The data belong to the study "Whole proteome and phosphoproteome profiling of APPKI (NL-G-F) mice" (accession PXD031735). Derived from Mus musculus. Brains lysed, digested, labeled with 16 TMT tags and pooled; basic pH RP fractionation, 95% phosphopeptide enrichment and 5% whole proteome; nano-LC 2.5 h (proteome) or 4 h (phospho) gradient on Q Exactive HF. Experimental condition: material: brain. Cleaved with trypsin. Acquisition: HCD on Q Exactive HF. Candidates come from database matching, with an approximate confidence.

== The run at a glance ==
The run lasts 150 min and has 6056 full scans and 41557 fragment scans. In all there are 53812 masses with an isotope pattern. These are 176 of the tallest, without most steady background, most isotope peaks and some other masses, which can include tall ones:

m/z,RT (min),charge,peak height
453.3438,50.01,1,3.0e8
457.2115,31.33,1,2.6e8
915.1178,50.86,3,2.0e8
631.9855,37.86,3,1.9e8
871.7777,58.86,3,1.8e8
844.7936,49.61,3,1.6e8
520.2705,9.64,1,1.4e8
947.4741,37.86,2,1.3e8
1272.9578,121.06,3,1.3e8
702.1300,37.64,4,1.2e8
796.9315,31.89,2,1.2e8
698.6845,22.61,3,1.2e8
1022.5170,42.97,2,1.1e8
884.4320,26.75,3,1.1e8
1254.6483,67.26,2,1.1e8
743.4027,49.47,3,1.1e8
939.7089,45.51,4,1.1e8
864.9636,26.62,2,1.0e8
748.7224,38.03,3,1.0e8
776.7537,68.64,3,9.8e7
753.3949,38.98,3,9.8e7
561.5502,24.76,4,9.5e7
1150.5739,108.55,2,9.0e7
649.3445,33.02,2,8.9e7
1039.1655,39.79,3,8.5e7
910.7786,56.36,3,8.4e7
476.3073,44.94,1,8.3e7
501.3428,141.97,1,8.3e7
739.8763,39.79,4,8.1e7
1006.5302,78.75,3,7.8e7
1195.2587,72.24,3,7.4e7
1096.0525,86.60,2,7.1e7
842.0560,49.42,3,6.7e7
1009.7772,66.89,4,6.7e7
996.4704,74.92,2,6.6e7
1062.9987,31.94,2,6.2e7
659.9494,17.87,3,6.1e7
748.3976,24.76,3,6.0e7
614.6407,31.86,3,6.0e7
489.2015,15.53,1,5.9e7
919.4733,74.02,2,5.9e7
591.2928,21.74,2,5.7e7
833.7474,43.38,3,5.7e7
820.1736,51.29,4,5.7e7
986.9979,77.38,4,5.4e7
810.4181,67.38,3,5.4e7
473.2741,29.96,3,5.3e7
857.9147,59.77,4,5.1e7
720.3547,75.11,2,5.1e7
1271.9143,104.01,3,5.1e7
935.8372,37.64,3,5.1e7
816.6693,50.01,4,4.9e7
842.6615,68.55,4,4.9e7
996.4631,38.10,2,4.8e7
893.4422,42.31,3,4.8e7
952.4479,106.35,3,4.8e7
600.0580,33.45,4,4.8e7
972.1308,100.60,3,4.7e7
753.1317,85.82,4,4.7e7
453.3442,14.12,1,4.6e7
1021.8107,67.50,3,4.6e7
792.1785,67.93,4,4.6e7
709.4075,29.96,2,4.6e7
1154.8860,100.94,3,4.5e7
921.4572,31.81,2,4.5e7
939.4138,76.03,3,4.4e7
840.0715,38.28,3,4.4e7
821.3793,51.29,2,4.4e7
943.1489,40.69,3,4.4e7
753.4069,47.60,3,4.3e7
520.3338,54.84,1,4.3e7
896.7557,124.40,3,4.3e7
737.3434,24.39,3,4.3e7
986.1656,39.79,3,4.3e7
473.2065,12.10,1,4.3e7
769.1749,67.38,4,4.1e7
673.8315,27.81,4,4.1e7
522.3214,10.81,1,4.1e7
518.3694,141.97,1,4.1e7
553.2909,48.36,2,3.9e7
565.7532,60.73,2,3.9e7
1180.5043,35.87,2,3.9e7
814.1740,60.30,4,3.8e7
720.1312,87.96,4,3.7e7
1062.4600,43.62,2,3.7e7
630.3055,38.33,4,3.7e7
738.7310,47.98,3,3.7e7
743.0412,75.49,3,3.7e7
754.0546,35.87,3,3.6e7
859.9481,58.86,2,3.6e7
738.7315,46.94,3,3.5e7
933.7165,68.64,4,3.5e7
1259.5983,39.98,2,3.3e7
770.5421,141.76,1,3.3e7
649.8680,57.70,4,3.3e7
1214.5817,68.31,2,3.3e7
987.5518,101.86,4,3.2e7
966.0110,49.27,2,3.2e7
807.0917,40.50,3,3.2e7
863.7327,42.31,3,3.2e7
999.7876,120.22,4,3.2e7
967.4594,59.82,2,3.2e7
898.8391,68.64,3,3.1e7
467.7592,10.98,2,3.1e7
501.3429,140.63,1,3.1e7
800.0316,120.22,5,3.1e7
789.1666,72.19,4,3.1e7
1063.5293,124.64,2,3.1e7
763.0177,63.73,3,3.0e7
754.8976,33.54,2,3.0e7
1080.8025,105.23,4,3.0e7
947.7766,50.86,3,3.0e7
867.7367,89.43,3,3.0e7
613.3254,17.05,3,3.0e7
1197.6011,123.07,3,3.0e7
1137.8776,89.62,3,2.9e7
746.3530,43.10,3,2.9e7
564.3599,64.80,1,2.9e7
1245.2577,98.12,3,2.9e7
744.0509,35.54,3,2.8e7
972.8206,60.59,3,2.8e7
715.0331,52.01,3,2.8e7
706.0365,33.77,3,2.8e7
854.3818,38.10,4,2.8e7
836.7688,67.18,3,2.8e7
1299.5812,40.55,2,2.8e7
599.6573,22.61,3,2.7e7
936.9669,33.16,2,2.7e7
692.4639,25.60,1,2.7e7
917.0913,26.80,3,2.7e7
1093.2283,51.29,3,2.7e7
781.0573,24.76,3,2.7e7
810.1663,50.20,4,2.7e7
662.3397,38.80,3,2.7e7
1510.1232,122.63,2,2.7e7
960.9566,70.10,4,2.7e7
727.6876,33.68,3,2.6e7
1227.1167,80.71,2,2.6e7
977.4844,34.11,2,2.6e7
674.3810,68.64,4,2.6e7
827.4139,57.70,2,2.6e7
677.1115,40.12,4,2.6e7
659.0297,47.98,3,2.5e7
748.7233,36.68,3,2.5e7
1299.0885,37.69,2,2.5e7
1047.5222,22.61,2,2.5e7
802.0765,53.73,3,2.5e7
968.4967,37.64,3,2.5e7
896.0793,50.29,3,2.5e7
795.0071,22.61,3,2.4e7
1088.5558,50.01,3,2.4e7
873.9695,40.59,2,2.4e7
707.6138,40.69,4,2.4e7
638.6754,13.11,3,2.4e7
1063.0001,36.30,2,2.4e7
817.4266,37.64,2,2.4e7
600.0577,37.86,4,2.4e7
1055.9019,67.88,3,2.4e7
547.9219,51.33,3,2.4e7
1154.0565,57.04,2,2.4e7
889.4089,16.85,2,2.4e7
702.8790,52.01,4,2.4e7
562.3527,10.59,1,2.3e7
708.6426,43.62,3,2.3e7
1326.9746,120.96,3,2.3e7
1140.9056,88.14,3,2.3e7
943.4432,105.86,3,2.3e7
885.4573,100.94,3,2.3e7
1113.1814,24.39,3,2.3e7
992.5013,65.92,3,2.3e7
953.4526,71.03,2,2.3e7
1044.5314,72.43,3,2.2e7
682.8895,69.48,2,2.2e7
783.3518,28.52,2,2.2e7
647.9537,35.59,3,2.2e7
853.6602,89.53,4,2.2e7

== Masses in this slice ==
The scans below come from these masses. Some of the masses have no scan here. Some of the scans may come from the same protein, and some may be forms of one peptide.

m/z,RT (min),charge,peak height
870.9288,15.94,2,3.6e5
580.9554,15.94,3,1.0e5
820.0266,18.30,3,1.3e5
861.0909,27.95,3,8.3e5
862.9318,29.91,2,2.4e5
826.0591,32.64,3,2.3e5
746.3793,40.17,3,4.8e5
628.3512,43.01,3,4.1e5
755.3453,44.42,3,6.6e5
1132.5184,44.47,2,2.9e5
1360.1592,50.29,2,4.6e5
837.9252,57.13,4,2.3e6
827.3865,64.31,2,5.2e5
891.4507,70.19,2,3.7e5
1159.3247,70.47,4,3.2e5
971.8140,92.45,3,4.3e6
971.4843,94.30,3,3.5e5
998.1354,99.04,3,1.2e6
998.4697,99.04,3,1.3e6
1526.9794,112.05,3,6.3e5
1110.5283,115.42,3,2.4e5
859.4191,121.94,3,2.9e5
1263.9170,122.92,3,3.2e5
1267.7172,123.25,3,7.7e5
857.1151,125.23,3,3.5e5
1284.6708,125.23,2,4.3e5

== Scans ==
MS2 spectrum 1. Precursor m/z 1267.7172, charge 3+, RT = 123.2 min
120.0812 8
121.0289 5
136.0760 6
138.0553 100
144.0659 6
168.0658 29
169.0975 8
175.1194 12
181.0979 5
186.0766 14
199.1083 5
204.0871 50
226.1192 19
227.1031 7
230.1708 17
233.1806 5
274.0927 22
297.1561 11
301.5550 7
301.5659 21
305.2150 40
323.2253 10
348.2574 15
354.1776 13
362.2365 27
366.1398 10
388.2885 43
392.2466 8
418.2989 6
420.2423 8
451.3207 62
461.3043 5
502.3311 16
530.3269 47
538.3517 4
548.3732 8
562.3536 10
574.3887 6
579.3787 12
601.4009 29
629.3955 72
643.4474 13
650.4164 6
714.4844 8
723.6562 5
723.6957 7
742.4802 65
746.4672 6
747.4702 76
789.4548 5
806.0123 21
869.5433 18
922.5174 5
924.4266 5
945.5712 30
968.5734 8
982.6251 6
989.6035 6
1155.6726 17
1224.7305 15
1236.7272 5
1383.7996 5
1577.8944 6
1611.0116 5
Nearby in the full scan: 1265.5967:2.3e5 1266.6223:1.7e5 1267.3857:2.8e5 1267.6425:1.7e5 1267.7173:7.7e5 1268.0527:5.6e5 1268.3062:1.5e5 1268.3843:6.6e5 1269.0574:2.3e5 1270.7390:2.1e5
Fragment assignments:
m/z 747.4702: y4
m/z 629.3955: b4
m/z 742.4802: b5
m/z 451.3207: y1
m/z 530.3269: b3
m/z 305.2150: intact tag
m/z 945.5712: y6
m/z 601.4009: a4
m/z 362.2365: b1
m/z 806.0123: b10++
m/z 226.1192: internal-PQ
m/z 869.5433: internal-PEPLK[+304.2071]
m/z 502.3311: a3
m/z 1224.7305: y9-H3PO4
m/z 643.4474: internal-PLK[+304.2071]
m/z 354.1776: internal-PQQ
m/z 579.3787: y2
m/z 297.1561: internal-PQA
m/z 562.3536: y2-NH3
m/z 968.5734: b7
m/z 714.4844: a5
m/z 120.0812: imm F
m/z 169.0975: internal-PA
m/z 227.1031: internal-PE
m/z 650.4164: y3
m/z 989.6035: b14++
m/z 1577.8944: y12-H3PO4
m/z 1611.0116: b10
m/z 199.1083: internal-PT
m/z 181.0979: internal-PT-H2O
m/z 789.4548: y12-H3PO4++
Match: [+304.2071]-GPAVLPEPLK[+304.2071]PQAAFPQQPS[+79.9663]LPTPAQK[+304.2071] at M+1
P(correct): 0.90
Other candidates: [+304.2071]-GPAVLPEPLK[+304.2071]PQAAFPQQPSLPT[+79.9663]PAQK[+304.2071] at M+1 (confidence 0.05)
Localization is not certain.
Source protein: Synaptojanin-1 (Synj1, Q8CHC4)

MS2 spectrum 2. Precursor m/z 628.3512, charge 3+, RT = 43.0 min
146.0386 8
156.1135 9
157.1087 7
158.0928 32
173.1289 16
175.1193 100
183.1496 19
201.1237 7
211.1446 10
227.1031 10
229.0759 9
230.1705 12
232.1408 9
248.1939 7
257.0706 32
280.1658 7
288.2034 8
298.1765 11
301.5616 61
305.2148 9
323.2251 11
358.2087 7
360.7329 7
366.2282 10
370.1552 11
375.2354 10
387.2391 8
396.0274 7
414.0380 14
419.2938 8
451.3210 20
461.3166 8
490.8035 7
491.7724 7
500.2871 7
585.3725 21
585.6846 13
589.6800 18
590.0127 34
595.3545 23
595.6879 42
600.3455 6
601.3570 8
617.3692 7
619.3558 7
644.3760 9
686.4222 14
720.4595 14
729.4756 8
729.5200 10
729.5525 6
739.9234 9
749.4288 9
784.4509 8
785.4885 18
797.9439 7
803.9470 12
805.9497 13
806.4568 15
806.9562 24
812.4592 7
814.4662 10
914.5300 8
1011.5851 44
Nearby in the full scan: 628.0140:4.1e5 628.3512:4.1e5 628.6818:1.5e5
Fragment assignments:
m/z 175.1193: y1
m/z 1011.5851: y9
m/z 595.6879: precursor-H3PO4+++ iso1
m/z 158.0928: y1-NH3
m/z 595.3545: precursor-H3PO4+++
m/z 585.3725: y5
m/z 785.4885: y7
m/z 686.4222: y6
m/z 298.1765: internal-VTP
m/z 375.2354: y3
m/z 305.2148: intact tag
m/z 914.5300: y8
m/z 461.3166: b1
m/z 288.2034: y2
m/z 387.2391: b4-H3PO4++
m/z 280.1658: internal-VTP-H2O
m/z 157.1087: y1-H2O
m/z 358.2087: y3-NH3
m/z 617.3692: b3-H3PO4
m/z 500.2871: b6-H3PO4++
m/z 600.3455: b8-H3PO4++
Match: [+304.2071]-RSS[+79.9663]RPEVTPISLR at M+1
P(correct): 0.55
Other candidates: [+304.2071]-RS[+79.9663]SRPEVTPISLR at M+1 (confidence 0.45)
Localization is not certain.
Source protein: GAS2-like protein 1 (Gas2l1, Q8JZP9)

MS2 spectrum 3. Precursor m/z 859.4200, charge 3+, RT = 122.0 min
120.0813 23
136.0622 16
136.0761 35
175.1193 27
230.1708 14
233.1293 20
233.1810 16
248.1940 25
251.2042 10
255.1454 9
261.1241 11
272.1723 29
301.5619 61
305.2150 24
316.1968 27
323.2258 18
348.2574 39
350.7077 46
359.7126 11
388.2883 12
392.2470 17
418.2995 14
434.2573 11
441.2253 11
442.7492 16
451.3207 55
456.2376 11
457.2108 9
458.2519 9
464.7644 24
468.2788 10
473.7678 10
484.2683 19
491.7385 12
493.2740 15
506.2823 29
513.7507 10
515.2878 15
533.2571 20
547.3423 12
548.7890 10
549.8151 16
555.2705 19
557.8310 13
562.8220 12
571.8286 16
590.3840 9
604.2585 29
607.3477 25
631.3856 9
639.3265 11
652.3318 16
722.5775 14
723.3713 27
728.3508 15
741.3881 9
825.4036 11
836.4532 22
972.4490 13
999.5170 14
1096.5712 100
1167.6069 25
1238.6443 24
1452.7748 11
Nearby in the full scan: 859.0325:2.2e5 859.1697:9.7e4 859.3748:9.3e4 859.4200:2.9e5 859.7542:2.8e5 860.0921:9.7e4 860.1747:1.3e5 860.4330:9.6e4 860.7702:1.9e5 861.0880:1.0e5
Fragment assignments:
m/z 1096.5712: y9
m/z 136.0761: imm Y
m/z 272.1723: y2
m/z 604.2585: b7-H2O++
m/z 175.1193: y1
m/z 723.3713: y6
m/z 316.1968: b3-H3PO4++
m/z 1167.6069: y10
m/z 305.2150: intact tag
m/z 1238.6443: y11
m/z 836.4532: y7
m/z 652.3318: y5
m/z 999.5170: y8
m/z 456.2376: b5-H3PO4++
m/z 441.2253: y3-NH3
m/z 639.3265: internal-PYLAGH
m/z 1452.7748: y13
m/z 513.7507: b6-H3PO4++
m/z 548.7890: y9++
m/z 631.3856: b3-H3PO4
m/z 458.2519: y3
m/z 255.1454: y2-NH3
Match: [+304.2071]-RTS[+79.9663]S[+79.9663]LDTLAAPYLAGHWPR
P(correct): 0.70
Other candidates: [+304.2071]-RT[+79.9663]SS[+79.9663]LDTLAAPYLAGHWPR (confidence 0.20)
Localization is not certain.
Source protein: Protein FAM117B (Fam117b, Q3U3E2)

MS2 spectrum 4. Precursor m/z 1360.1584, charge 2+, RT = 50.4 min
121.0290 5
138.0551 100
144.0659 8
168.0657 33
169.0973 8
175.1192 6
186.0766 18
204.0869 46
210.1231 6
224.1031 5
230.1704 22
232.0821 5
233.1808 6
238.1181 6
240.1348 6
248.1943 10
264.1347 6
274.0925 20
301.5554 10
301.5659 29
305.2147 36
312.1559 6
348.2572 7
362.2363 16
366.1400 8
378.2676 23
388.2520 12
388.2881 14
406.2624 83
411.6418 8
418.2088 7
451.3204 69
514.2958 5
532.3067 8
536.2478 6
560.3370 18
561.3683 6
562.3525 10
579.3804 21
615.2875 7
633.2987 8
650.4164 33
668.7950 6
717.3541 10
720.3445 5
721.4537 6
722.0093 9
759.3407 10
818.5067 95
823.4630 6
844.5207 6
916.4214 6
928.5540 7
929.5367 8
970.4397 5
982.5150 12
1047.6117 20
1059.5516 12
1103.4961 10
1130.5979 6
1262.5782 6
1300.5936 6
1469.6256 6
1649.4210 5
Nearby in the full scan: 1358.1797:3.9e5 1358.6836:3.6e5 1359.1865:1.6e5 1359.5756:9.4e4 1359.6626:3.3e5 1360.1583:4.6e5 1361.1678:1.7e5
Fragment assignments:
m/z 818.5067: y5
m/z 406.2624: b1
m/z 451.3204: y1
m/z 305.2147: intact tag
m/z 650.4164: y3
m/z 378.2676: a1
m/z 579.3804: y2
m/z 1047.6117: y7
m/z 560.3370: b3
m/z 562.3525: y2-NH3
m/z 929.5367: y6-NH3
m/z 1262.5782: b10-H3PO4
m/z 823.4630: b6-H3PO4
m/z 312.1559: internal-PVD
m/z 240.1348: internal-PAA
m/z 561.3683: y2-H2O
m/z 721.4537: y4
Match: [+304.2071]-TPGPPS[+79.9663]SQGS[+79.9663]PVDTQPAAQK[+304.2071] at M+1
P(correct): 0.55
Other candidates: [+304.2071]-TPGPPSS[+79.9663]QGS[+79.9663]PVDTQPAAQK[+304.2071] at M+1 (confidence 0.30); [+304.2071]-TPGPPS[+79.9663]S[+79.9663]QGSPVDTQPAAQK[+304.2071] at M+1 (confidence 0.15)
Localization is not certain.
Source protein: Synaptojanin-1 (Synj1, Q8CHC4)

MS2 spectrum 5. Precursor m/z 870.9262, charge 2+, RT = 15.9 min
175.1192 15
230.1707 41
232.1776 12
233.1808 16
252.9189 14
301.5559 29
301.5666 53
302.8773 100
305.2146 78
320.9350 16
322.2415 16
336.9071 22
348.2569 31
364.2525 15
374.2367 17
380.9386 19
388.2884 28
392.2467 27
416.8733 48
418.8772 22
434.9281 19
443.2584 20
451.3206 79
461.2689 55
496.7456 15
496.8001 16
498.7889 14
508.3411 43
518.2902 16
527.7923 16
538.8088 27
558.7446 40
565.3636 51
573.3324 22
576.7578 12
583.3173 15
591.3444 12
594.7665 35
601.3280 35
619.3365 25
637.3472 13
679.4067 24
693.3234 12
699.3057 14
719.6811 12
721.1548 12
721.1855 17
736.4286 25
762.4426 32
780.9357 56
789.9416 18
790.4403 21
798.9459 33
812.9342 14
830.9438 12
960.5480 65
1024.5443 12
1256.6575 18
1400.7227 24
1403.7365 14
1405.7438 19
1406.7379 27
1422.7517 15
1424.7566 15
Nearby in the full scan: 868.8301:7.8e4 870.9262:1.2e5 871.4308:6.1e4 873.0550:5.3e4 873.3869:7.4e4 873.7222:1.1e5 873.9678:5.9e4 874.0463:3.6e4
Fragment assignments:
m/z 451.3206: y1
m/z 305.2146: intact tag
m/z 960.5480: y7-CH4SO
m/z 461.2689: b2-H3PO4
m/z 565.3636: y3
m/z 508.3411: y2
m/z 762.4426: y5-CH4SO
m/z 392.2467: b1
m/z 619.3365: b4-H3PO4
m/z 679.4067: y4
m/z 518.2902: b3-H3PO4
m/z 364.2525: a1
m/z 699.3057: b4-H2O
m/z 1024.5443: y7
Match: [+304.2071]-SS[+79.9663]GTPTM[+15.9949]NGGK[+304.2071]
P(correct): 0.85
Other candidates: [+304.2071]-S[+79.9663]SGTPTM[+15.9949]NGGK[+304.2071] (confidence 0.10)
Localization is not certain.
Source protein: Fibroblast growth factor 12 (Fgf12, P61329)

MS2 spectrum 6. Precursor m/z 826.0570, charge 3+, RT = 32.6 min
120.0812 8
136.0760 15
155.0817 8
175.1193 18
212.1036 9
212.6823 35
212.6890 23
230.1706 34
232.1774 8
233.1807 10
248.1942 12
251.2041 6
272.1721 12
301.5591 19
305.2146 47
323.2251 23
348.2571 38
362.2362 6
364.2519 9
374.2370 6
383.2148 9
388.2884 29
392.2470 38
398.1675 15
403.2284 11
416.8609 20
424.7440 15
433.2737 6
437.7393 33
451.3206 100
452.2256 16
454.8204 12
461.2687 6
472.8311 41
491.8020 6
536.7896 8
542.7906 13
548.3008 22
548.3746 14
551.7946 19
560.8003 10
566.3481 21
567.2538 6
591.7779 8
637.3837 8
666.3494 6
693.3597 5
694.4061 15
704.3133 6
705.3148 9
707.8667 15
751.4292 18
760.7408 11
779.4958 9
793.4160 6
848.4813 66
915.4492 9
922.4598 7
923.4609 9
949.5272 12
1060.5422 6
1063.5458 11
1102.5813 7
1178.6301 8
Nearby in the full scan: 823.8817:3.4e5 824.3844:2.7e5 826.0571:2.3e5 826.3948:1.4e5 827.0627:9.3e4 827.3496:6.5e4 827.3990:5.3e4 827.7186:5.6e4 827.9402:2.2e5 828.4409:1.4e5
Fragment assignments:
m/z 451.3206: y1
m/z 848.4813: y6
m/z 305.2146: intact tag
m/z 392.2470: b1
m/z 548.3008: b3-H3PO4
m/z 566.3481: y2
m/z 751.4292: y5
m/z 424.7440: y6++
m/z 694.4061: y4
m/z 398.1675: internal-PGGAD
m/z 949.5272: y7
m/z 403.2284: b5-H3PO4++
m/z 560.8003: b8-H3PO4++
m/z 212.1036: internal-PGG
m/z 364.2519: a1
m/z 637.3837: y3
m/z 461.2687: b2-H2O
Match: [+304.2071]-SSS[+79.9663]TRSIDT[+79.9663]QTPGGADK[+304.2071]
P(correct): 0.35
Other candidates: [+304.2071]-SS[+79.9663]STRSIDT[+79.9663]QTPGGADK[+304.2071] (confidence 0.15); [+304.2071]-SSST[+79.9663]RSIDT[+79.9663]QTPGGADK[+304.2071] (confidence 0.10); [+304.2071]-SSS[+79.9663]TRS[+79.9663]IDTQTPGGADK[+304.2071] (confidence 0.10)
Localization is not certain.
Source protein: Protein FAM117B (Fam117b, Q3U3E2), if the peptide is right

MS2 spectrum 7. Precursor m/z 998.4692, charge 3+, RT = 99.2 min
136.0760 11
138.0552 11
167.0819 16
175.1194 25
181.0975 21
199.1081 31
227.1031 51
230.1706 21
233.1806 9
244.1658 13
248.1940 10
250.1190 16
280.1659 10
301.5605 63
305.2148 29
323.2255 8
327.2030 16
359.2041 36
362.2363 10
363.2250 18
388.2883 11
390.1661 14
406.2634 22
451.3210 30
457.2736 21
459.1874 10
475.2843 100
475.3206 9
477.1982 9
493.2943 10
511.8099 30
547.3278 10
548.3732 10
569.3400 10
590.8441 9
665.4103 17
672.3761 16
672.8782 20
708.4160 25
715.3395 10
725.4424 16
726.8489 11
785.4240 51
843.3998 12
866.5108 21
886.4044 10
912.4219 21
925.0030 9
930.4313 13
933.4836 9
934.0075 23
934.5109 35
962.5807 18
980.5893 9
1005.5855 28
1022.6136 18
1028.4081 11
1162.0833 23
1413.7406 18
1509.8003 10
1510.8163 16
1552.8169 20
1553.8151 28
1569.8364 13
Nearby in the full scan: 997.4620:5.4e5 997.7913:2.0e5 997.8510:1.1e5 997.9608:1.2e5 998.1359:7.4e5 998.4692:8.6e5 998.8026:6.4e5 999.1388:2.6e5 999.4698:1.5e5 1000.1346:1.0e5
Fragment assignments:
m/z 475.2843: b2-H3PO4
m/z 785.4240: y14++
m/z 359.2041: y3
m/z 934.5109: y17++ iso1
m/z 511.8099: y9++
m/z 305.2148: intact tag
m/z 1553.8151: y14-NH3 iso1
m/z 1005.5855: y9-NH3
m/z 708.4160: y6-NH3
m/z 175.1194: y1
m/z 934.0075: y17++
m/z 406.2634: b1
m/z 672.8782: y12++ iso1
m/z 1552.8169: y14-NH3
m/z 363.2250: y6++
m/z 1022.6136: y9
m/z 672.3761: y12++
m/z 725.4424: y6
m/z 390.1661: internal-PEY
m/z 1569.8364: y14
m/z 136.0760: imm Y
m/z 1028.4081: b6-H3PO4
m/z 547.3278: y10++
m/z 590.8441: y11++
m/z 477.1982: internal-PEYS
m/z 925.0030: y17-H2O++
Match: [+304.2071]-TS[+79.9663]PC[+58.0055]QS[+79.9663]PTVPEYSAPSLPIRPSR at M+1
P(correct): 0.85
Other candidates: none
Source protein: Synaptojanin-1 (Synj1, Q8CHC4)

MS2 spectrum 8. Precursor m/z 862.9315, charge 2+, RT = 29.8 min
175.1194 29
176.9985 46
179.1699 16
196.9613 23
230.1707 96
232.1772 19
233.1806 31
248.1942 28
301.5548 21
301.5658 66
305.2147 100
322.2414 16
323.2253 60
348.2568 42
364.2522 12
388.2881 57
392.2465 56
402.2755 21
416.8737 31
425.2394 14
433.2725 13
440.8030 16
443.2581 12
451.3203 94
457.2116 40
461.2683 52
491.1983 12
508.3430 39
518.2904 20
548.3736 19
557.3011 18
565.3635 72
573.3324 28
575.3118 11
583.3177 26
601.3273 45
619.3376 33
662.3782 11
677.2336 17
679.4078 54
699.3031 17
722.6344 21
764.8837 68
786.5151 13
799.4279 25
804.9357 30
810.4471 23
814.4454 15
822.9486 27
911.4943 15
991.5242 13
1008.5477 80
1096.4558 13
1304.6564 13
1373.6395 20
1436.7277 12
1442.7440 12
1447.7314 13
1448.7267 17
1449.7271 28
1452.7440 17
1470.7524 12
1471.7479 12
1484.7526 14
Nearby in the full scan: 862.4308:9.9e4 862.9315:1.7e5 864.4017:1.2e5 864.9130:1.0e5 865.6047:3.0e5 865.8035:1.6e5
Against scan 5, the neutral mass is about 15.99 Da lighter. The peaks in common include that scan's b1, y1, y2, y3 and y4. Shifted by that mass: scan 5's y7 to 1008.5477.
Fragment assignments:
m/z 305.2147: intact tag
m/z 451.3203: y1
m/z 1008.5477: y7
m/z 565.3635: y3
m/z 392.2465: b1
m/z 679.4078: y4
m/z 461.2683: b2-H3PO4
m/z 508.3430: y2
m/z 619.3376: b4-H3PO4
m/z 810.4471: y5
m/z 518.2904: b3-H3PO4
m/z 699.3031: b4-H2O
m/z 911.4943: y6
m/z 991.5242: y7-NH3
m/z 364.2522: a1
m/z 662.3782: y4-NH3
Match: [+304.2071]-SS[+79.9663]GTPTMNGGK[+304.2071]
P(correct): 0.95
Other candidates: none
Source protein: Fibroblast growth factor 12 (Fgf12, P61329)

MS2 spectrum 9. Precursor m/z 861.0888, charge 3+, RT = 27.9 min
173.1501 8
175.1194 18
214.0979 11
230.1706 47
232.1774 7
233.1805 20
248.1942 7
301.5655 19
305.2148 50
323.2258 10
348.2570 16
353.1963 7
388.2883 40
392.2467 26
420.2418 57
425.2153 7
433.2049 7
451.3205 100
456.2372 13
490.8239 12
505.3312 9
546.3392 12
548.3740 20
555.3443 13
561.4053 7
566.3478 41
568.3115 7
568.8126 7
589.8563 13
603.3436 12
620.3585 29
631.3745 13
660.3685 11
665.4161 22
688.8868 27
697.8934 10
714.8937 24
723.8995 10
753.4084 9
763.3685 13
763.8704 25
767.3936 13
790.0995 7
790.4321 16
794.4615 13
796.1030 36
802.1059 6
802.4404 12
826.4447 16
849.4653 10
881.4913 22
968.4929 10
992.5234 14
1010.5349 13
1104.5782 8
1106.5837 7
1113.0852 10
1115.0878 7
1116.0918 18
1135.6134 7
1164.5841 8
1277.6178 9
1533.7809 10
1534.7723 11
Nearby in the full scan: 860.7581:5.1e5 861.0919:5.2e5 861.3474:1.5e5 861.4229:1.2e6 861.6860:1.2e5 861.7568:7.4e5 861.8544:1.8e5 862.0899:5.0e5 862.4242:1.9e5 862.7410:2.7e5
Fragment assignments:
m/z 305.2148: intact tag
m/z 620.3585: b3
m/z 392.2467: b1
m/z 881.4913: b12-H2O++
m/z 175.1194: y1
m/z 1010.5349: b15-H3PO4++
m/z 849.4653: b5
m/z 505.3312: b2
m/z 1104.5782: b8
m/z 1135.6134: y8-H3PO4
m/z 568.8126: y8-H3PO4++ iso1
m/z 568.3115: y8-H3PO4++
Match: [+304.2071]-SIDTQTPGGADK[+304.2071]GS[+79.9663]NNSSR at M+1
P(correct): 0.40
Other candidates: [+304.2071]-SIDTQTPGGADK[+304.2071]GSNNSS[+79.9663]R at M+1 (confidence 0.20); [+304.2071]-SIDTQTPGGADK[+304.2071]GSNNS[+79.9663]SR at M+1 (confidence 0.15)
Localization is not certain.
Source protein: Protein FAM117B (Fam117b, Q3U3E2), if the peptide is right

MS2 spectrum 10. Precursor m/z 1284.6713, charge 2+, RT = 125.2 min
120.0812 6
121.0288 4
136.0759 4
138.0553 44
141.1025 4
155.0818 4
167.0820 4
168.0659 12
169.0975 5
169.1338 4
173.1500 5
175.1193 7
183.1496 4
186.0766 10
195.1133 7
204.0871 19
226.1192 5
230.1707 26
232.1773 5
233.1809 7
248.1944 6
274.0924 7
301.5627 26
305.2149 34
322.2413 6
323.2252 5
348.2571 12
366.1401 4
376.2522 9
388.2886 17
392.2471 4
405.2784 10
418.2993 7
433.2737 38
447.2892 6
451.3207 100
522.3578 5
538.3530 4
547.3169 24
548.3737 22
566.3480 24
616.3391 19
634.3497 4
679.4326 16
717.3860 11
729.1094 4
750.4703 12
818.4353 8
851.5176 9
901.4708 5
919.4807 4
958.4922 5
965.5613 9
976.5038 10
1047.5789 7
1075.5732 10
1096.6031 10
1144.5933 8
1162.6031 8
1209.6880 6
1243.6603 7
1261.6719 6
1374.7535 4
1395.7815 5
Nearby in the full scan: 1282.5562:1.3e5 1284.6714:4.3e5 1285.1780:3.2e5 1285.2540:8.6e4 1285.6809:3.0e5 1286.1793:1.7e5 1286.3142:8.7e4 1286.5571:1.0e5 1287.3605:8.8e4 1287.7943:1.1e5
Fragment assignments:
m/z 451.3207: y1
m/z 433.2737: b1
m/z 305.2149: intact tag
m/z 566.3480: y2
m/z 547.3169: b2
m/z 616.3391: b3-H3PO4
m/z 679.4326: y3
m/z 750.4703: y4
m/z 717.3860: b4-H3PO4
m/z 405.2784: a1
m/z 1075.5732: b8-H3PO4
m/z 1096.6031: y7
m/z 976.5038: b7-H3PO4
m/z 851.5176: y5
m/z 965.5613: y6
m/z 818.4353: b5-H3PO4
m/z 1162.6031: b9-H3PO4
m/z 1209.6880: y8
m/z 1261.6719: b10-H3PO4
m/z 1395.7815: y10
m/z 1374.7535: b11-H3PO4
m/z 919.4807: b6-H3PO4
Match: [+304.2071]-QNS[+79.9663]TTTGVSVIMNTALDK[+304.2071]
P(correct): 0.50
Other candidates: [+304.2071]-QNST[+79.9663]TTGVSVIMNTALDK[+304.2071] (confidence 0.30); [+304.2071]-QNSTT[+79.9663]TGVSVIMNTALDK[+304.2071] (confidence 0.10); [+304.2071]-QNSTTT[+79.9663]GVSVIMNTALDK[+304.2071] (confidence 0.05)
Localization is not certain.
Source protein: Serine/threonine-protein kinase DCLK2 (Dclk2, Q6PGN3)

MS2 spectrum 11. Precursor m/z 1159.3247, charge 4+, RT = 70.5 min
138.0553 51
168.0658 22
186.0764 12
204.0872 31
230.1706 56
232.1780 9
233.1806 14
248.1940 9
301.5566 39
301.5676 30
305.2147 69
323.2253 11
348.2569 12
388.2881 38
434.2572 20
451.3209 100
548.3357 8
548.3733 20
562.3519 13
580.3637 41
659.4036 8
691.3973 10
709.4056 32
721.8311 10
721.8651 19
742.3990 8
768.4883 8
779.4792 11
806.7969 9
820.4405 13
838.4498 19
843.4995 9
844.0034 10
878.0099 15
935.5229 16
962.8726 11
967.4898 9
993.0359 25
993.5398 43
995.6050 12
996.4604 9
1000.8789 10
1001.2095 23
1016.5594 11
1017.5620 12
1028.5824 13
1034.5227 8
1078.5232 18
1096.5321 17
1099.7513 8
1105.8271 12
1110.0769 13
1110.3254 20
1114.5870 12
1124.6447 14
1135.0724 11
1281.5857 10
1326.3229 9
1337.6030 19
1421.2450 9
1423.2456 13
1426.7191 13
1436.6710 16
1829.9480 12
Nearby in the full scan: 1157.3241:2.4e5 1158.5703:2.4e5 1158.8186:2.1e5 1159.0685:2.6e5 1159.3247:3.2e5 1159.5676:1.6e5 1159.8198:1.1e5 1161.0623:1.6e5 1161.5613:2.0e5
Fragment assignments:
m/z 451.3209: y1
m/z 305.2147: intact tag
m/z 993.5398: b9-H3PO4++ iso1
m/z 580.3637: y2
m/z 709.4056: y3
m/z 993.0359: b9-H3PO4++
m/z 434.2572: b1
m/z 838.4498: y4
m/z 1337.6030: y9-H3PO4
m/z 1078.5232: y6-H2O
m/z 1096.5321: y6
m/z 1436.6710: y10-H3PO4
m/z 935.5229: b8-H3PO4++
m/z 878.0099: b7-H3PO4++
m/z 1124.6447: b4
m/z 562.3519: y2-H2O
m/z 820.4405: y4-H2O
m/z 995.6050: b3
m/z 844.0034: b6++ iso1
m/z 691.3973: y3-H2O
m/z 967.4898: y5
m/z 843.4995: b6++
m/z 659.4036: internal-K[+304.2071]PE
Match: [+304.2071]-EK[+304.2071]EEK[+304.2071]ES[+79.9663]DDK[+304.2071]PEIEDVGS[+79.9663]DEEEEEK[+304.2071] at M+2
P(correct): 0.90
Other candidates: none
Source protein: Heat shock protein HSP 90-alpha (Hsp90aa1, P07901)

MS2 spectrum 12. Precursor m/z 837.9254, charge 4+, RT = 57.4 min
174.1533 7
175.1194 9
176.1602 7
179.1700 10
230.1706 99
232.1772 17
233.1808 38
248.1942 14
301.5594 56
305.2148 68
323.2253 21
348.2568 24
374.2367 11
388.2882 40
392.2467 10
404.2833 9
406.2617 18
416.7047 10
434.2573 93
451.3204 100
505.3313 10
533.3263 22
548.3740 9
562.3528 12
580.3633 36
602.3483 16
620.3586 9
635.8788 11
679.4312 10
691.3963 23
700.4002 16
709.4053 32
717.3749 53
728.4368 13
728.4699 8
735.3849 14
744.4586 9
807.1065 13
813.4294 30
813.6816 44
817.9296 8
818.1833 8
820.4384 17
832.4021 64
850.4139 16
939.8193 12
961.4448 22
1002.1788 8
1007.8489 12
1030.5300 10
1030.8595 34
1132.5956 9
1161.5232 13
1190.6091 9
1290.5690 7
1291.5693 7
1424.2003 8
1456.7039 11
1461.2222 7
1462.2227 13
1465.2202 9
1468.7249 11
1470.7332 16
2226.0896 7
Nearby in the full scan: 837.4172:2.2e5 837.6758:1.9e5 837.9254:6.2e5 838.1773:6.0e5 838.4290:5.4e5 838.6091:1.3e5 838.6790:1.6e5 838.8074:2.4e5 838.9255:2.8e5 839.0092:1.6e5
Fragment assignments:
m/z 451.3204: y1
m/z 434.2573: b1
m/z 305.2148: intact tag
m/z 832.4021: b5-H3PO4
m/z 717.3749: b4-H3PO4
m/z 813.6816: precursor-H3PO4++++ iso1
m/z 580.3633: y2
m/z 709.4053: y3
m/z 813.4294: precursor-H3PO4++++
m/z 691.3963: y3-H2O
m/z 961.4448: b6-H3PO4
m/z 533.3263: b2
m/z 406.2617: a1
m/z 820.4384: y4-H2O
m/z 602.3483: b3-H3PO4
m/z 700.4002: y6++
m/z 1161.5232: b8-H3PO4
m/z 807.1065: y12+++
m/z 562.3528: y2-H2O
m/z 635.8788: y5++
m/z 505.3313: a2
m/z 1291.5693: b9-H3PO4 iso1
m/z 1290.5690: b9-H3PO4
Match: [+304.2071]-EVS[+79.9663]DDEAEEK[+304.2071]EEK[+304.2071]EEEK[+304.2071]
P(correct): 0.99
Other candidates: none
Source protein: Heat shock protein HSP 90-alpha (Hsp90aa1, P07901)

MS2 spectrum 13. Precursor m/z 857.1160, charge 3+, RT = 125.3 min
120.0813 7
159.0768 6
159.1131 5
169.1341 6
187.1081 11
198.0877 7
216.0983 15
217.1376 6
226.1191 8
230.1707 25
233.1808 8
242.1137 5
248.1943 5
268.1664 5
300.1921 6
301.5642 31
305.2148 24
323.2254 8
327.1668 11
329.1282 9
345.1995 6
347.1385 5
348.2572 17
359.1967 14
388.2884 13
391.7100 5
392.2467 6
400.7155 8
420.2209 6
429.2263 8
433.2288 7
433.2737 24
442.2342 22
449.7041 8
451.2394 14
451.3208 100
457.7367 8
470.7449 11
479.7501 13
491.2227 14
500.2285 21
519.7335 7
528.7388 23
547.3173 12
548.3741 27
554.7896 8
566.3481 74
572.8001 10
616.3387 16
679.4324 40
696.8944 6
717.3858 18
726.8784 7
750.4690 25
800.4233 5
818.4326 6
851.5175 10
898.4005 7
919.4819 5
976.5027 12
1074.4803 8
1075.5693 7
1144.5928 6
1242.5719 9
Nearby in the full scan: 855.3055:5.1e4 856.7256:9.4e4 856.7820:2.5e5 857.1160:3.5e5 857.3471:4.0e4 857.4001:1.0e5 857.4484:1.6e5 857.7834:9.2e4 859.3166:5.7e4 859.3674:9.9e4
Fragment assignments:
m/z 451.3208: y1
m/z 566.3481: y2
m/z 679.4324: y3
m/z 750.4690: y4
m/z 305.2148: intact tag
m/z 433.2737: b1
m/z 717.3858: b4-H3PO4
m/z 616.3387: b3-H3PO4
m/z 216.0983: internal-NT
m/z 547.3173: b2
m/z 976.5027: b7-H3PO4
m/z 187.1081: internal-VS
m/z 851.5175: y5
m/z 1242.5719: b9-H2O
m/z 329.1282: internal-MNT-H2O
m/z 1074.4803: b7
m/z 1075.5693: b8-H3PO4
m/z 898.4005: b5-H2O
m/z 198.0877: internal-NT-H2O
m/z 818.4326: b5-H3PO4
m/z 300.1921: internal-SVI
m/z 159.0768: internal-TG
m/z 347.1385: internal-MNT
m/z 919.4819: b6-H3PO4
m/z 159.1131: internal-VS-CO
Match: [+304.2071]-QNS[+79.9663]TTTGVSVIMNTALDK[+304.2071] at M+1
P(correct): 0.90
Other candidates: [+304.2071]-QNST[+79.9663]TTGVSVIMNTALDK[+304.2071] at M+1 (confidence 0.05)
Localization is not certain.
Source protein: Serine/threonine-protein kinase DCLK2 (Dclk2, Q6PGN3)

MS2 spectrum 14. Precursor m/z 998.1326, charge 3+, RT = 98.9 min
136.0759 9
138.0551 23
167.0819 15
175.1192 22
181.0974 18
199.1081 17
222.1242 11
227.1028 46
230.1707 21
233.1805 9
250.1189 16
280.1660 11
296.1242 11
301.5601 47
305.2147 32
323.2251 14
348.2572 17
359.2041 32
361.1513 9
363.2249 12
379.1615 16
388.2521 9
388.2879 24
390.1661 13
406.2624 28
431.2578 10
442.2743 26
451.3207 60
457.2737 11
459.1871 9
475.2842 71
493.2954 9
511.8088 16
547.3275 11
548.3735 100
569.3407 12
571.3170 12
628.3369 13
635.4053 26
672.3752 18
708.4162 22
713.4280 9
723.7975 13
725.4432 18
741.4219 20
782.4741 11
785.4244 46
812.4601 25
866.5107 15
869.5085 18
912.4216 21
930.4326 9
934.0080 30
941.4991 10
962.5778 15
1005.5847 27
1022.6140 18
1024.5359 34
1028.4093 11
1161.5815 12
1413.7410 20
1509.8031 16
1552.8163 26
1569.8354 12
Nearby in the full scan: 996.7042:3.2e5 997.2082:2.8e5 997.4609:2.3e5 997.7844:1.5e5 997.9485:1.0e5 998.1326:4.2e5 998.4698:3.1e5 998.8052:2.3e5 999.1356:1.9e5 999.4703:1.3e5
Fragment assignments:
m/z 475.2842: b2-H3PO4
m/z 785.4244: y14++
m/z 359.2041: y3
m/z 305.2147: intact tag
m/z 934.0080: y17++
m/z 406.2624: b1
m/z 1005.5847: y9-NH3
m/z 1552.8163: y14-NH3
m/z 708.4162: y6-NH3
m/z 175.1192: y1
m/z 725.4432: y6
m/z 1022.6140: y9
m/z 672.3752: y12++
m/z 511.8088: y9++
m/z 390.1661: internal-PEY
m/z 1161.5815: y21-H3PO4++
m/z 1569.8354: y14
m/z 363.2249: y6++
m/z 1028.4093: b6-H3PO4
m/z 547.3275: y10++
m/z 136.0759: imm Y
Match: [+304.2071]-TS[+79.9663]PC[+58.0055]QS[+79.9663]PTVPEYSAPSLPIRPSR
P(correct): 0.90
Other candidates: none
Source protein: Synaptojanin-1 (Synj1, Q8CHC4)

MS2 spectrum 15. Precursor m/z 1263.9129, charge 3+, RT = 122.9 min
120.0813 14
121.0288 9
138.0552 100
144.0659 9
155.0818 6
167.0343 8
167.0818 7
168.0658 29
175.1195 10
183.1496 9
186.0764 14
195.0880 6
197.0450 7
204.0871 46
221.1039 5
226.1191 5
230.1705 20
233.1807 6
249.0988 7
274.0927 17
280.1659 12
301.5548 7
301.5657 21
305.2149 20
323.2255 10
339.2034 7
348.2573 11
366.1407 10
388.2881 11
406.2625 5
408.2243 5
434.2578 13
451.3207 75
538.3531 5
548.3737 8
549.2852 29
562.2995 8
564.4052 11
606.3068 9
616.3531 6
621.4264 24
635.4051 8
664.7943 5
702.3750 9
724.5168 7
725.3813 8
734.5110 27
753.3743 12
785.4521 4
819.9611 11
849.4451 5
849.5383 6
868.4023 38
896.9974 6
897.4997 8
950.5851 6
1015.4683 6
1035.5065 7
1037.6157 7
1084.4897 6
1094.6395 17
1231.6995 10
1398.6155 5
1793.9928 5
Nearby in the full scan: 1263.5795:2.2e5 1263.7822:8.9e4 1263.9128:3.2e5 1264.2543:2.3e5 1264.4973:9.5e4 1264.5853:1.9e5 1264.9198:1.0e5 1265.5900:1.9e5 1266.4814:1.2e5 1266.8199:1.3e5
Fragment assignments:
m/z 451.3207: y1
m/z 868.4023: b5
m/z 549.2852: b2
m/z 734.5110: y4
m/z 621.4264: y3
m/z 305.2149: intact tag
m/z 1094.6395: y8
m/z 120.0813: imm F
m/z 434.2578: b1
m/z 753.3743: b4
m/z 819.9611: y13-H3PO4++
m/z 564.4052: y2
m/z 1231.6995: y9
m/z 606.3068: b3
m/z 897.4997: y15-H3PO4++ iso1
m/z 725.3813: a4
m/z 1037.6157: y7
m/z 339.2034: internal-PIQ
m/z 896.9974: y15-H3PO4++
m/z 950.5851: y6
m/z 849.5383: y5
m/z 616.3531: y9++
m/z 1015.4683: b6
m/z 1084.4897: b7-H3PO4
m/z 195.0880: internal-HG
m/z 155.0818: internal-PG
m/z 406.2625: a1
m/z 1398.6155: b10-H3PO4
m/z 785.4521: y12++
Match: [+304.2071]-EDGFDFS[+79.9663]NEADSSIPGS[+79.9663]PIQHGSTDLGIK[+304.2071] at M+1
P(correct): 0.75
Other candidates: [+304.2071]-EDGFDFSNEADS[+79.9663]SIPGS[+79.9663]PIQHGSTDLGIK[+304.2071] at M+1 (confidence 0.10); [+304.2071]-EDGFDFSNEADSS[+79.9663]IPGS[+79.9663]PIQHGSTDLGIK[+304.2071] at M+1 (confidence 0.10)
Localization is not certain.
Source protein: Isoform 2 of Hyccin 2 (Hycc2, Q8C729-2)

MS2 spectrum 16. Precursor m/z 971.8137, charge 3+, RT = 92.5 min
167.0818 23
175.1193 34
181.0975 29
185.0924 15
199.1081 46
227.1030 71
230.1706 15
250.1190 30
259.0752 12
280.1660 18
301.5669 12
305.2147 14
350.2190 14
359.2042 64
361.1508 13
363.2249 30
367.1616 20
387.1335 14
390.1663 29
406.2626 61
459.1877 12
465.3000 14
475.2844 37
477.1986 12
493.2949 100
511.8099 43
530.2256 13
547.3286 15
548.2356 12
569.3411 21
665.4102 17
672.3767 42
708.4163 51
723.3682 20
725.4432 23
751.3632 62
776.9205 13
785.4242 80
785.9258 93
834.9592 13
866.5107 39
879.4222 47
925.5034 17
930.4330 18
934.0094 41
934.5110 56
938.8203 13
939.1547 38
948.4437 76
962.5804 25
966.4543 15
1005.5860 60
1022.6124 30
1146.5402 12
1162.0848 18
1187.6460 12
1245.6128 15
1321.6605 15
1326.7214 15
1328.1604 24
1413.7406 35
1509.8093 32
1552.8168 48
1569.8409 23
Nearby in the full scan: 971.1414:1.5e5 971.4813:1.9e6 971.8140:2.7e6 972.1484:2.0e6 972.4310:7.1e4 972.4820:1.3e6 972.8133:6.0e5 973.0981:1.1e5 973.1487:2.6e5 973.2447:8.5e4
Fragment assignments:
m/z 493.2949: b2
m/z 785.9258: y14++ iso1
m/z 785.4242: y14++
m/z 948.4437: b6-H3PO4
m/z 227.1030: internal-PE
m/z 359.2042: y3
m/z 751.3632: b4
m/z 406.2626: b1
m/z 1005.5860: y9-NH3
m/z 934.5110: y17++ iso1
m/z 708.4163: y6-NH3
m/z 1552.8168: y14-NH3
m/z 879.4222: b5
m/z 199.1081: internal-PT
m/z 511.8099: y9++
m/z 672.3767: y12++
m/z 934.0094: y17++
m/z 939.1547: precursor-H3PO4+++ iso1
m/z 475.2844: b2-H2O
m/z 175.1193: y1
m/z 363.2249: y6++
m/z 1022.6124: y9
m/z 390.1663: internal-PEY
m/z 181.0975: internal-PT-H2O
m/z 725.4432: y6
m/z 1569.8409: y14
m/z 167.0818: internal-SP-H2O
m/z 723.3682: a4
m/z 925.5034: y17-NH3++
m/z 185.0924: internal-SP
m/z 1245.6128: b9-H3PO4
m/z 547.3286: y10++
m/z 1326.7214: y12-NH3
m/z 305.2147: intact tag
m/z 387.1335: internal-PC[+58.0055]Q
m/z 465.3000: a2
m/z 938.8203: precursor-H3PO4+++
m/z 834.9592: y15++
m/z 1146.5402: b8-H3PO4
m/z 259.0752: internal-PC[+58.0055]
m/z 548.2356: internal-PEYSA
m/z 477.1986: internal-PEYS
Match: [+304.2071]-TSPC[+58.0055]QS[+79.9663]PTVPEYSAPSLPIRPSR at M+1
P(correct): 0.85
Other candidates: [+304.2071]-TSPC[+58.0055]QSPT[+79.9663]VPEYSAPSLPIRPSR at M+1 (confidence 0.05)
Localization is not certain.
Source protein: Synaptojanin-1 (Synj1, Q8CHC4)

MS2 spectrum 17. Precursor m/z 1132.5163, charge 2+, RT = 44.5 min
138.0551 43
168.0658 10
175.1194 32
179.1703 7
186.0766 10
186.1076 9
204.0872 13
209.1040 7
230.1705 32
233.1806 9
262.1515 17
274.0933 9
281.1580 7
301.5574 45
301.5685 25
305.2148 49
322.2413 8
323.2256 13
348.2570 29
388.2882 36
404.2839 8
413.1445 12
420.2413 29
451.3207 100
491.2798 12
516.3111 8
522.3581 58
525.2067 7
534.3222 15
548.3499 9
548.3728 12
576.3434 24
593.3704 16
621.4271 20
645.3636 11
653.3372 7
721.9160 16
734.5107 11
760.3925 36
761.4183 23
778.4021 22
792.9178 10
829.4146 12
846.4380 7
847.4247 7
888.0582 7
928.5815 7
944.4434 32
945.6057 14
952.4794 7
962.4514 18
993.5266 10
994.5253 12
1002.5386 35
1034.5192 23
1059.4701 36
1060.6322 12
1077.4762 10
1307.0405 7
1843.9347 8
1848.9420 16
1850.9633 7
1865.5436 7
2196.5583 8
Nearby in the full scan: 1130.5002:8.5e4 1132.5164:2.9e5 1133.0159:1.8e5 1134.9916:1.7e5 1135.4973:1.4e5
Fragment assignments:
m/z 451.3207: y1
m/z 522.3581: y2
m/z 305.2148: intact tag
m/z 760.3925: b4-H3PO4
m/z 420.2413: b1
m/z 576.3434: b2
m/z 621.4271: y3
m/z 945.6057: y6-CH4SO
m/z 1060.6322: y7-CH4SO
m/z 734.5107: y4
m/z 645.3636: b3-H3PO4
m/z 548.3499: a2
Match: [+304.2071]-DRS[+79.9663]DS[+79.9663]DDQM[+15.9949]LVAK[+304.2071]
P(correct): 0.95
Other candidates: none
Source protein: G patch domain-containing protein 2 (Gpatch2, Q7TQC7)

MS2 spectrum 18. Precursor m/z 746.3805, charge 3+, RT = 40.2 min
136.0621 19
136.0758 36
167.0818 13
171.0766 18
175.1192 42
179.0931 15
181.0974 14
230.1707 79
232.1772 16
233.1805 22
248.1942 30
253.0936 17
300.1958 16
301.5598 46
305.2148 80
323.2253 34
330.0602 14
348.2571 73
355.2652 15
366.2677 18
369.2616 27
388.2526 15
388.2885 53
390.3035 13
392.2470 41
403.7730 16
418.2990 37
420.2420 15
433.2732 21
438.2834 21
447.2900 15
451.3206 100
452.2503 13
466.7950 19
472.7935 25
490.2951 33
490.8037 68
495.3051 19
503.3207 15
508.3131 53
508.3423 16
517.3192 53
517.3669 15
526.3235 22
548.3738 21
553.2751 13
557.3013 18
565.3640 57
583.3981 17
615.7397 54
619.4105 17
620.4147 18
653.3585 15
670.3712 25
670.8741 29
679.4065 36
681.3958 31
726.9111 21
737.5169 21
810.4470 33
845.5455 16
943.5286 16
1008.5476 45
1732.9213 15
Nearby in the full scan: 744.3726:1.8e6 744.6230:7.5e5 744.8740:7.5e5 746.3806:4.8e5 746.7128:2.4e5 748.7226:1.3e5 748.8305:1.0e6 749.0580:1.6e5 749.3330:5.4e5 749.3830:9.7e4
Against scan 8, the neutral mass is about 512.27 Da heavier. Recurring here: scan 8's y1, y2, y3, y4, y5 and y7.
Fragment assignments:
m/z 451.3206: y1
m/z 305.2148: intact tag
m/z 565.3640: y3
m/z 1008.5476: y7
m/z 679.4065: y4
m/z 810.4470: y5
m/z 369.2616: b1++
m/z 737.5169: b1
m/z 403.7730: b2-H3PO4++
m/z 508.3423: y2
m/z 447.2900: b3-H3PO4++
Match: [+304.2071]-K[+304.2071]S[+79.9663]SGT[+79.9663]PTMNGGK[+304.2071]
P(correct): 0.75
Other candidates: [+304.2071]-K[+304.2071]SS[+79.9663]GT[+79.9663]PTMNGGK[+304.2071] (confidence 0.15); [+304.2071]-K[+304.2071]S[+79.9663]SGTPT[+79.9663]MNGGK[+304.2071] (confidence 0.05)
Localization is not certain.
Source protein: Fibroblast growth factor 12 (Fgf12, P61329)

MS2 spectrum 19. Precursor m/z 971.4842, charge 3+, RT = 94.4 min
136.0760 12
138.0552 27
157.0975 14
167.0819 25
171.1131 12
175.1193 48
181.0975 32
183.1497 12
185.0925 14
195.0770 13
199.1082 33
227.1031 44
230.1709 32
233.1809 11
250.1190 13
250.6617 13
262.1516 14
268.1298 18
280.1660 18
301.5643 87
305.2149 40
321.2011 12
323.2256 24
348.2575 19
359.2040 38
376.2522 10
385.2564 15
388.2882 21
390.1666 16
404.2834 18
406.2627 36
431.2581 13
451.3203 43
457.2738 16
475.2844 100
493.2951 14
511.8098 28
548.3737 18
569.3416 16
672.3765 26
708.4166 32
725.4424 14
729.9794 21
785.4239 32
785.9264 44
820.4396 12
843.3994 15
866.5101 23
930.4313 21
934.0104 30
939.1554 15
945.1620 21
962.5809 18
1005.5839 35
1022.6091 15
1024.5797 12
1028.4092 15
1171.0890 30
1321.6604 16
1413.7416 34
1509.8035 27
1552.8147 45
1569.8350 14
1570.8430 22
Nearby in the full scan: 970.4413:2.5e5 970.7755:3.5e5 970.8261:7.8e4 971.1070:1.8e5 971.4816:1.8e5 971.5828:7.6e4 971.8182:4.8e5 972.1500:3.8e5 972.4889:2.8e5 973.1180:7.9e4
Relative to scan 14, this peptide measures about 79.95 Da lighter. The peaks in common include scan 14's y3, y6, y9, y9++, y12++, y14, y14++ and y17++.
Fragment assignments:
m/z 475.2844: b2-H2O
m/z 175.1193: y1
m/z 1552.8147: y14-NH3
m/z 785.9264: y14++ iso1
m/z 305.2149: intact tag
m/z 359.2040: y3
m/z 406.2627: b1
m/z 1005.5839: y9-NH3
m/z 708.4166: y6-NH3
m/z 785.4239: y14++
m/z 934.0104: y17++
m/z 511.8098: y9++
m/z 672.3765: y12++
m/z 1570.8430: y14 iso1
m/z 390.1666: internal-PEY
m/z 1022.6091: y9
m/z 1028.4092: b6-H2O
m/z 493.2951: b2
m/z 1569.8350: y14
m/z 262.1516: y2
m/z 725.4424: y6
m/z 136.0760: imm Y
Match: [+304.2071]-TSPC[+58.0055]QS[+79.9663]PTVPEYSAPSLPIRPSR
P(correct): 0.60
Other candidates: [+304.2071]-TS[+79.9663]PC[+58.0055]QSPTVPEYSAPSLPIRPSR (confidence 0.30)
Localization is not certain.
Source protein: Synaptojanin-1 (Synj1, Q8CHC4)

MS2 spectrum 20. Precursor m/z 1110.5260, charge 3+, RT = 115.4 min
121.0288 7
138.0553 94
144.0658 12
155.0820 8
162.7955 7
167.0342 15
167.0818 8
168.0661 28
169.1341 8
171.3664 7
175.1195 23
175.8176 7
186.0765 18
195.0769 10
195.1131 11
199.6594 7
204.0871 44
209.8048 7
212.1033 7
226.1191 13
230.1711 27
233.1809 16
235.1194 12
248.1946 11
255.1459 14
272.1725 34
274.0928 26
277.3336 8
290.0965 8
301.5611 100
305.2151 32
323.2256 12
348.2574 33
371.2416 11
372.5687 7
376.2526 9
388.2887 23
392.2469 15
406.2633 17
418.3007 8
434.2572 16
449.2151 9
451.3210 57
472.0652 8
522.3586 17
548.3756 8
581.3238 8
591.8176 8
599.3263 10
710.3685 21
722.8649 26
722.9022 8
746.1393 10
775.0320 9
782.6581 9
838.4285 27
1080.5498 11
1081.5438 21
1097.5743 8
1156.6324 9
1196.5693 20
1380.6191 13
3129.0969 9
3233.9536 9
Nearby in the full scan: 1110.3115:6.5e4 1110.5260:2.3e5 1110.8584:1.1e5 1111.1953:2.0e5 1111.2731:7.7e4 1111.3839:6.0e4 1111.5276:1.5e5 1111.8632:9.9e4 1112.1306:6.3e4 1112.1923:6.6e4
Fragment assignments:
m/z 272.1725: y2
m/z 305.2151: intact tag
m/z 838.4285: b4
m/z 175.1195: y1
m/z 710.3685: b3
m/z 1081.5438: y10-H3PO4
m/z 1196.5693: y11-H3PO4
m/z 406.2633: a1
m/z 434.2572: b1
m/z 255.1459: y2-NH3
m/z 371.2416: y3
m/z 1080.5498: b6
m/z 599.3263: y5
m/z 581.3238: b2
Match: [+304.2071]-EFEQIEQLK[+304.2071]S[+79.9663]DDS[+79.9663]NGIENNVPR
P(correct): 0.99
Other candidates: none
Source protein: Embigin (Emb, P21995)

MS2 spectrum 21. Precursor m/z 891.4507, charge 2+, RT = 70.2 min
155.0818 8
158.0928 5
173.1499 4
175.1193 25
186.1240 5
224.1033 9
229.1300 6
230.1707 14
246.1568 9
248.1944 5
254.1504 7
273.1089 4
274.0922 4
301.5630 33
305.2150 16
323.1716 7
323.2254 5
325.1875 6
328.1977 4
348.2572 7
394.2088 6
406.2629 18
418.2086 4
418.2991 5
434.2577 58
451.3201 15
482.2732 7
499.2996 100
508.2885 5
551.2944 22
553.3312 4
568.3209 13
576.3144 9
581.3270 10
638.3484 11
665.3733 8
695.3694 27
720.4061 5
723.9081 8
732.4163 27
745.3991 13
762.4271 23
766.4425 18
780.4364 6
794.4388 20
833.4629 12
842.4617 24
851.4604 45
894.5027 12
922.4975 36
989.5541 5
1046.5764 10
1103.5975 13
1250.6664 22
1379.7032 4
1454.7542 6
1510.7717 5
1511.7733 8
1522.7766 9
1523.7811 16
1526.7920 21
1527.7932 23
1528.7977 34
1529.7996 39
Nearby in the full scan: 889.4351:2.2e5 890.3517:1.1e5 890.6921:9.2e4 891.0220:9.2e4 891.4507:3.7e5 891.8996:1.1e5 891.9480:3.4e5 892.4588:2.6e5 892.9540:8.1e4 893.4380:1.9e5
Fragment assignments:
m/z 499.2996: y5
m/z 434.2577: b1
m/z 851.4604: b6
m/z 922.4975: b7
m/z 695.3694: b4
m/z 175.1193: y1
m/z 842.4617: precursor-H3PO4++
m/z 762.4271: y8-H3PO4
m/z 1250.6664: y14-H3PO4
m/z 794.4388: b5
m/z 766.4425: a5
m/z 406.2629: a1
m/z 305.2150: intact tag
m/z 1103.5975: y13-H3PO4
m/z 568.3209: y6-H3PO4
m/z 894.5027: a7
m/z 638.3484: b3
m/z 1046.5764: y12-H3PO4
m/z 581.3270: b2
m/z 246.1568: y2
m/z 155.0818: internal-PG
m/z 665.3733: y7-H3PO4
m/z 254.1504: internal-PGV
m/z 482.2732: y5-NH3
m/z 323.1716: internal-GAPP
m/z 229.1300: y2-NH3
m/z 325.1875: internal-VGAP
m/z 158.0928: y1-NH3
m/z 989.5541: y11-H3PO4
m/z 553.3312: a2
m/z 328.1977: y3-NH3
Match: [+304.2071]-EFGGVGAPPS[+79.9663]PGVAR
P(correct): 0.99
Other candidates: none
Source protein: Synaptojanin-1 (Synj1, Q8CHC4)

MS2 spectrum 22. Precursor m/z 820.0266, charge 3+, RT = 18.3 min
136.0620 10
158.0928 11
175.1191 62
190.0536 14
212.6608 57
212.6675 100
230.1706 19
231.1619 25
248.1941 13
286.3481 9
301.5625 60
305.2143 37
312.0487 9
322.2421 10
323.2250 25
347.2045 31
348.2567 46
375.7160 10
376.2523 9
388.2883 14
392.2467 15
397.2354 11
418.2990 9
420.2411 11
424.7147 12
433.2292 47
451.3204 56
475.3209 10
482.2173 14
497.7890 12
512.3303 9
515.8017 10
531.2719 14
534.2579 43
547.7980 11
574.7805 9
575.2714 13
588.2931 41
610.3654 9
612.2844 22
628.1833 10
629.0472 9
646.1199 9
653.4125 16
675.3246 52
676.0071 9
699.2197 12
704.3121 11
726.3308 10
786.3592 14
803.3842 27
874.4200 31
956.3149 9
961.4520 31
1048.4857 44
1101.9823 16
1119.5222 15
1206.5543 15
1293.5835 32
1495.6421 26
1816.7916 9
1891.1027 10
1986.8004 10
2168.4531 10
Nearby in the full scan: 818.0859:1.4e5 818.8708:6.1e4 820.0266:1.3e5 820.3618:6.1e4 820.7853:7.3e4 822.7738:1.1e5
Fragment assignments:
m/z 175.1191: y1
m/z 675.3246: y7
m/z 433.2292: b5-H3PO4++
m/z 1048.4857: y11
m/z 534.2579: b7-H3PO4++
m/z 588.2931: y6
m/z 305.2143: intact tag
m/z 1293.5835: y14
m/z 961.4520: y10
m/z 874.4200: y9
m/z 347.2045: b3-H3PO4++
m/z 803.3842: y8
m/z 1495.6421: y16
m/z 231.1619: b1++
m/z 1206.5543: y13
m/z 1119.5222: y12
m/z 531.2719: y5
m/z 482.2173: b5++
m/z 786.3592: y8-NH3
m/z 158.0928: y1-NH3
m/z 375.7160: b4-H3PO4++
Match: [+304.2071]-RYS[+79.9663]GDSDSSASSAQSGPMGAR
P(correct): 0.99
Other candidates: none
Source protein: GAS2-like protein 1 (Gas2l1, Q8JZP9)

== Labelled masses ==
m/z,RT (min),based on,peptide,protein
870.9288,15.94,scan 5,[+304.2071]-SS[+79.9663]GTPTM[+15.9949]NGGK[+304.2071] (site uncertain),Fgf12
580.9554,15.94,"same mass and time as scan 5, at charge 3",[+304.2071]-SS[+79.9663]GTPTM[+15.9949]NGGK[+304.2071] (site uncertain),Fgf12
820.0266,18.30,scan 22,[+304.2071]-RYS[+79.9663]GDSDSSASSAQSGPMGAR,Gas2l1
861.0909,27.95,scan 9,[+304.2071]-SIDTQTPGGADK[+304.2071]GS[+79.9663]NNSSR at M+1 (only a guess),"Fam117b, if the peptide is right"
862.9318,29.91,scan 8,[+304.2071]-SS[+79.9663]GTPTMNGGK[+304.2071],Fgf12
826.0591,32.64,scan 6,[+304.2071]-SSS[+79.9663]TRSIDT[+79.9663]QTPGGADK[+304.2071] (only a guess),"Fam117b, if the peptide is right"
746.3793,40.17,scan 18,[+304.2071]-K[+304.2071]S[+79.9663]SGT[+79.9663]PTMNGGK[+304.2071] (site uncertain),Fgf12
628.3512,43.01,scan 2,[+304.2071]-RSS[+79.9663]RPEVTPISLR at M+1 (site uncertain),Gas2l1
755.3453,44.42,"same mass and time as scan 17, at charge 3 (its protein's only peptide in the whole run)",[+304.2071]-DRS[+79.9663]DS[+79.9663]DDQM[+15.9949]LVAK[+304.2071],Gpatch2 (rests on one peptide)
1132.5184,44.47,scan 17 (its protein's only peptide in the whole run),[+304.2071]-DRS[+79.9663]DS[+79.9663]DDQM[+15.9949]LVAK[+304.2071],Gpatch2 (rests on one peptide)
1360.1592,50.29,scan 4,[+304.2071]-TPGPPS[+79.9663]SQGS[+79.9663]PVDTQPAAQK[+304.2071] at M+1 (site uncertain),Synj1
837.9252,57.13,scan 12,[+304.2071]-EVS[+79.9663]DDEAEEK[+304.2071]EEK[+304.2071]EEEK[+304.2071],Hsp90aa1
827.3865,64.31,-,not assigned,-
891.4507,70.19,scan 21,[+304.2071]-EFGGVGAPPS[+79.9663]PGVAR,Synj1
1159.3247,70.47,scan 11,[+304.2071]-EK[+304.2071]EEK[+304.2071]ES[+79.9663]DDK[+304.2071]PEIEDVGS[+79.9663]DEEEEEK[+304.2071] at M+2,Hsp90aa1
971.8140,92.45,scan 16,[+304.2071]-TSPC[+58.0055]QS[+79.9663]PTVPEYSAPSLPIRPSR at M+1 (site uncertain),Synj1
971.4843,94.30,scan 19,[+304.2071]-TSPC[+58.0055]QS[+79.9663]PTVPEYSAPSLPIRPSR (site uncertain),Synj1
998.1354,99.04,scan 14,[+304.2071]-TS[+79.9663]PC[+58.0055]QS[+79.9663]PTVPEYSAPSLPIRPSR,Synj1
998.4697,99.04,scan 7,[+304.2071]-TS[+79.9663]PC[+58.0055]QS[+79.9663]PTVPEYSAPSLPIRPSR at M+1,Synj1
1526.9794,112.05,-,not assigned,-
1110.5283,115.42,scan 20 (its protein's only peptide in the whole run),[+304.2071]-EFEQIEQLK[+304.2071]S[+79.9663]DDS[+79.9663]NGIENNVPR,Emb (rests on one peptide)
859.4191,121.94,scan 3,[+304.2071]-RTS[+79.9663]S[+79.9663]LDTLAAPYLAGHWPR (site uncertain),Fam117b
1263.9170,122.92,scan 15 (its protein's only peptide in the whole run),[+304.2071]-EDGFDFS[+79.9663]NEADSSIPGS[+79.9663]PIQHGSTDLGIK[+304.2071] at M+1 (site uncertain),Hycc2 (rests on one peptide)
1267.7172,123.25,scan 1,[+304.2071]-GPAVLPEPLK[+304.2071]PQAAFPQQPS[+79.9663]LPTPAQK[+304.2071] at M+1 (site uncertain),Synj1
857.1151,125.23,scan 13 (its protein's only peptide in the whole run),[+304.2071]-QNS[+79.9663]TTTGVSVIMNTALDK[+304.2071] at M+1 (site uncertain),Dclk2 (rests on one peptide)
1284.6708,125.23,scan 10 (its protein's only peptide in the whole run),[+304.2071]-QNS[+79.9663]TTTGVSVIMNTALDK[+304.2071] (site uncertain),Dclk2 (rests on one peptide)

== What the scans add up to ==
- Scans 1, 4, 7, 14, 16, 19 and 21: 4 peptides of Synaptojanin-1 (Synj1, Q8CHC4). These scans cover residues 1048-1070, 1075-1094, 1138-1152 and 1230-1256 of its 1574 residues.
- Scans 2 and 22: 2 peptides of GAS2-like protein 1 (Gas2l1, Q8JZP9). These scans cover residues 314-326 and 350-370 of its 678 residues.
- Scans 5, 8 and 18: 2 peptides of Fibroblast growth factor 12 (Fgf12, P61329). These scans cover residues 225-236 of its 243 residues.
- Scans 11 and 12: 2 peptides of Heat shock protein HSP 90-alpha (Hsp90aa1, P07901). These scans cover residues 229-270 of its 733 residues.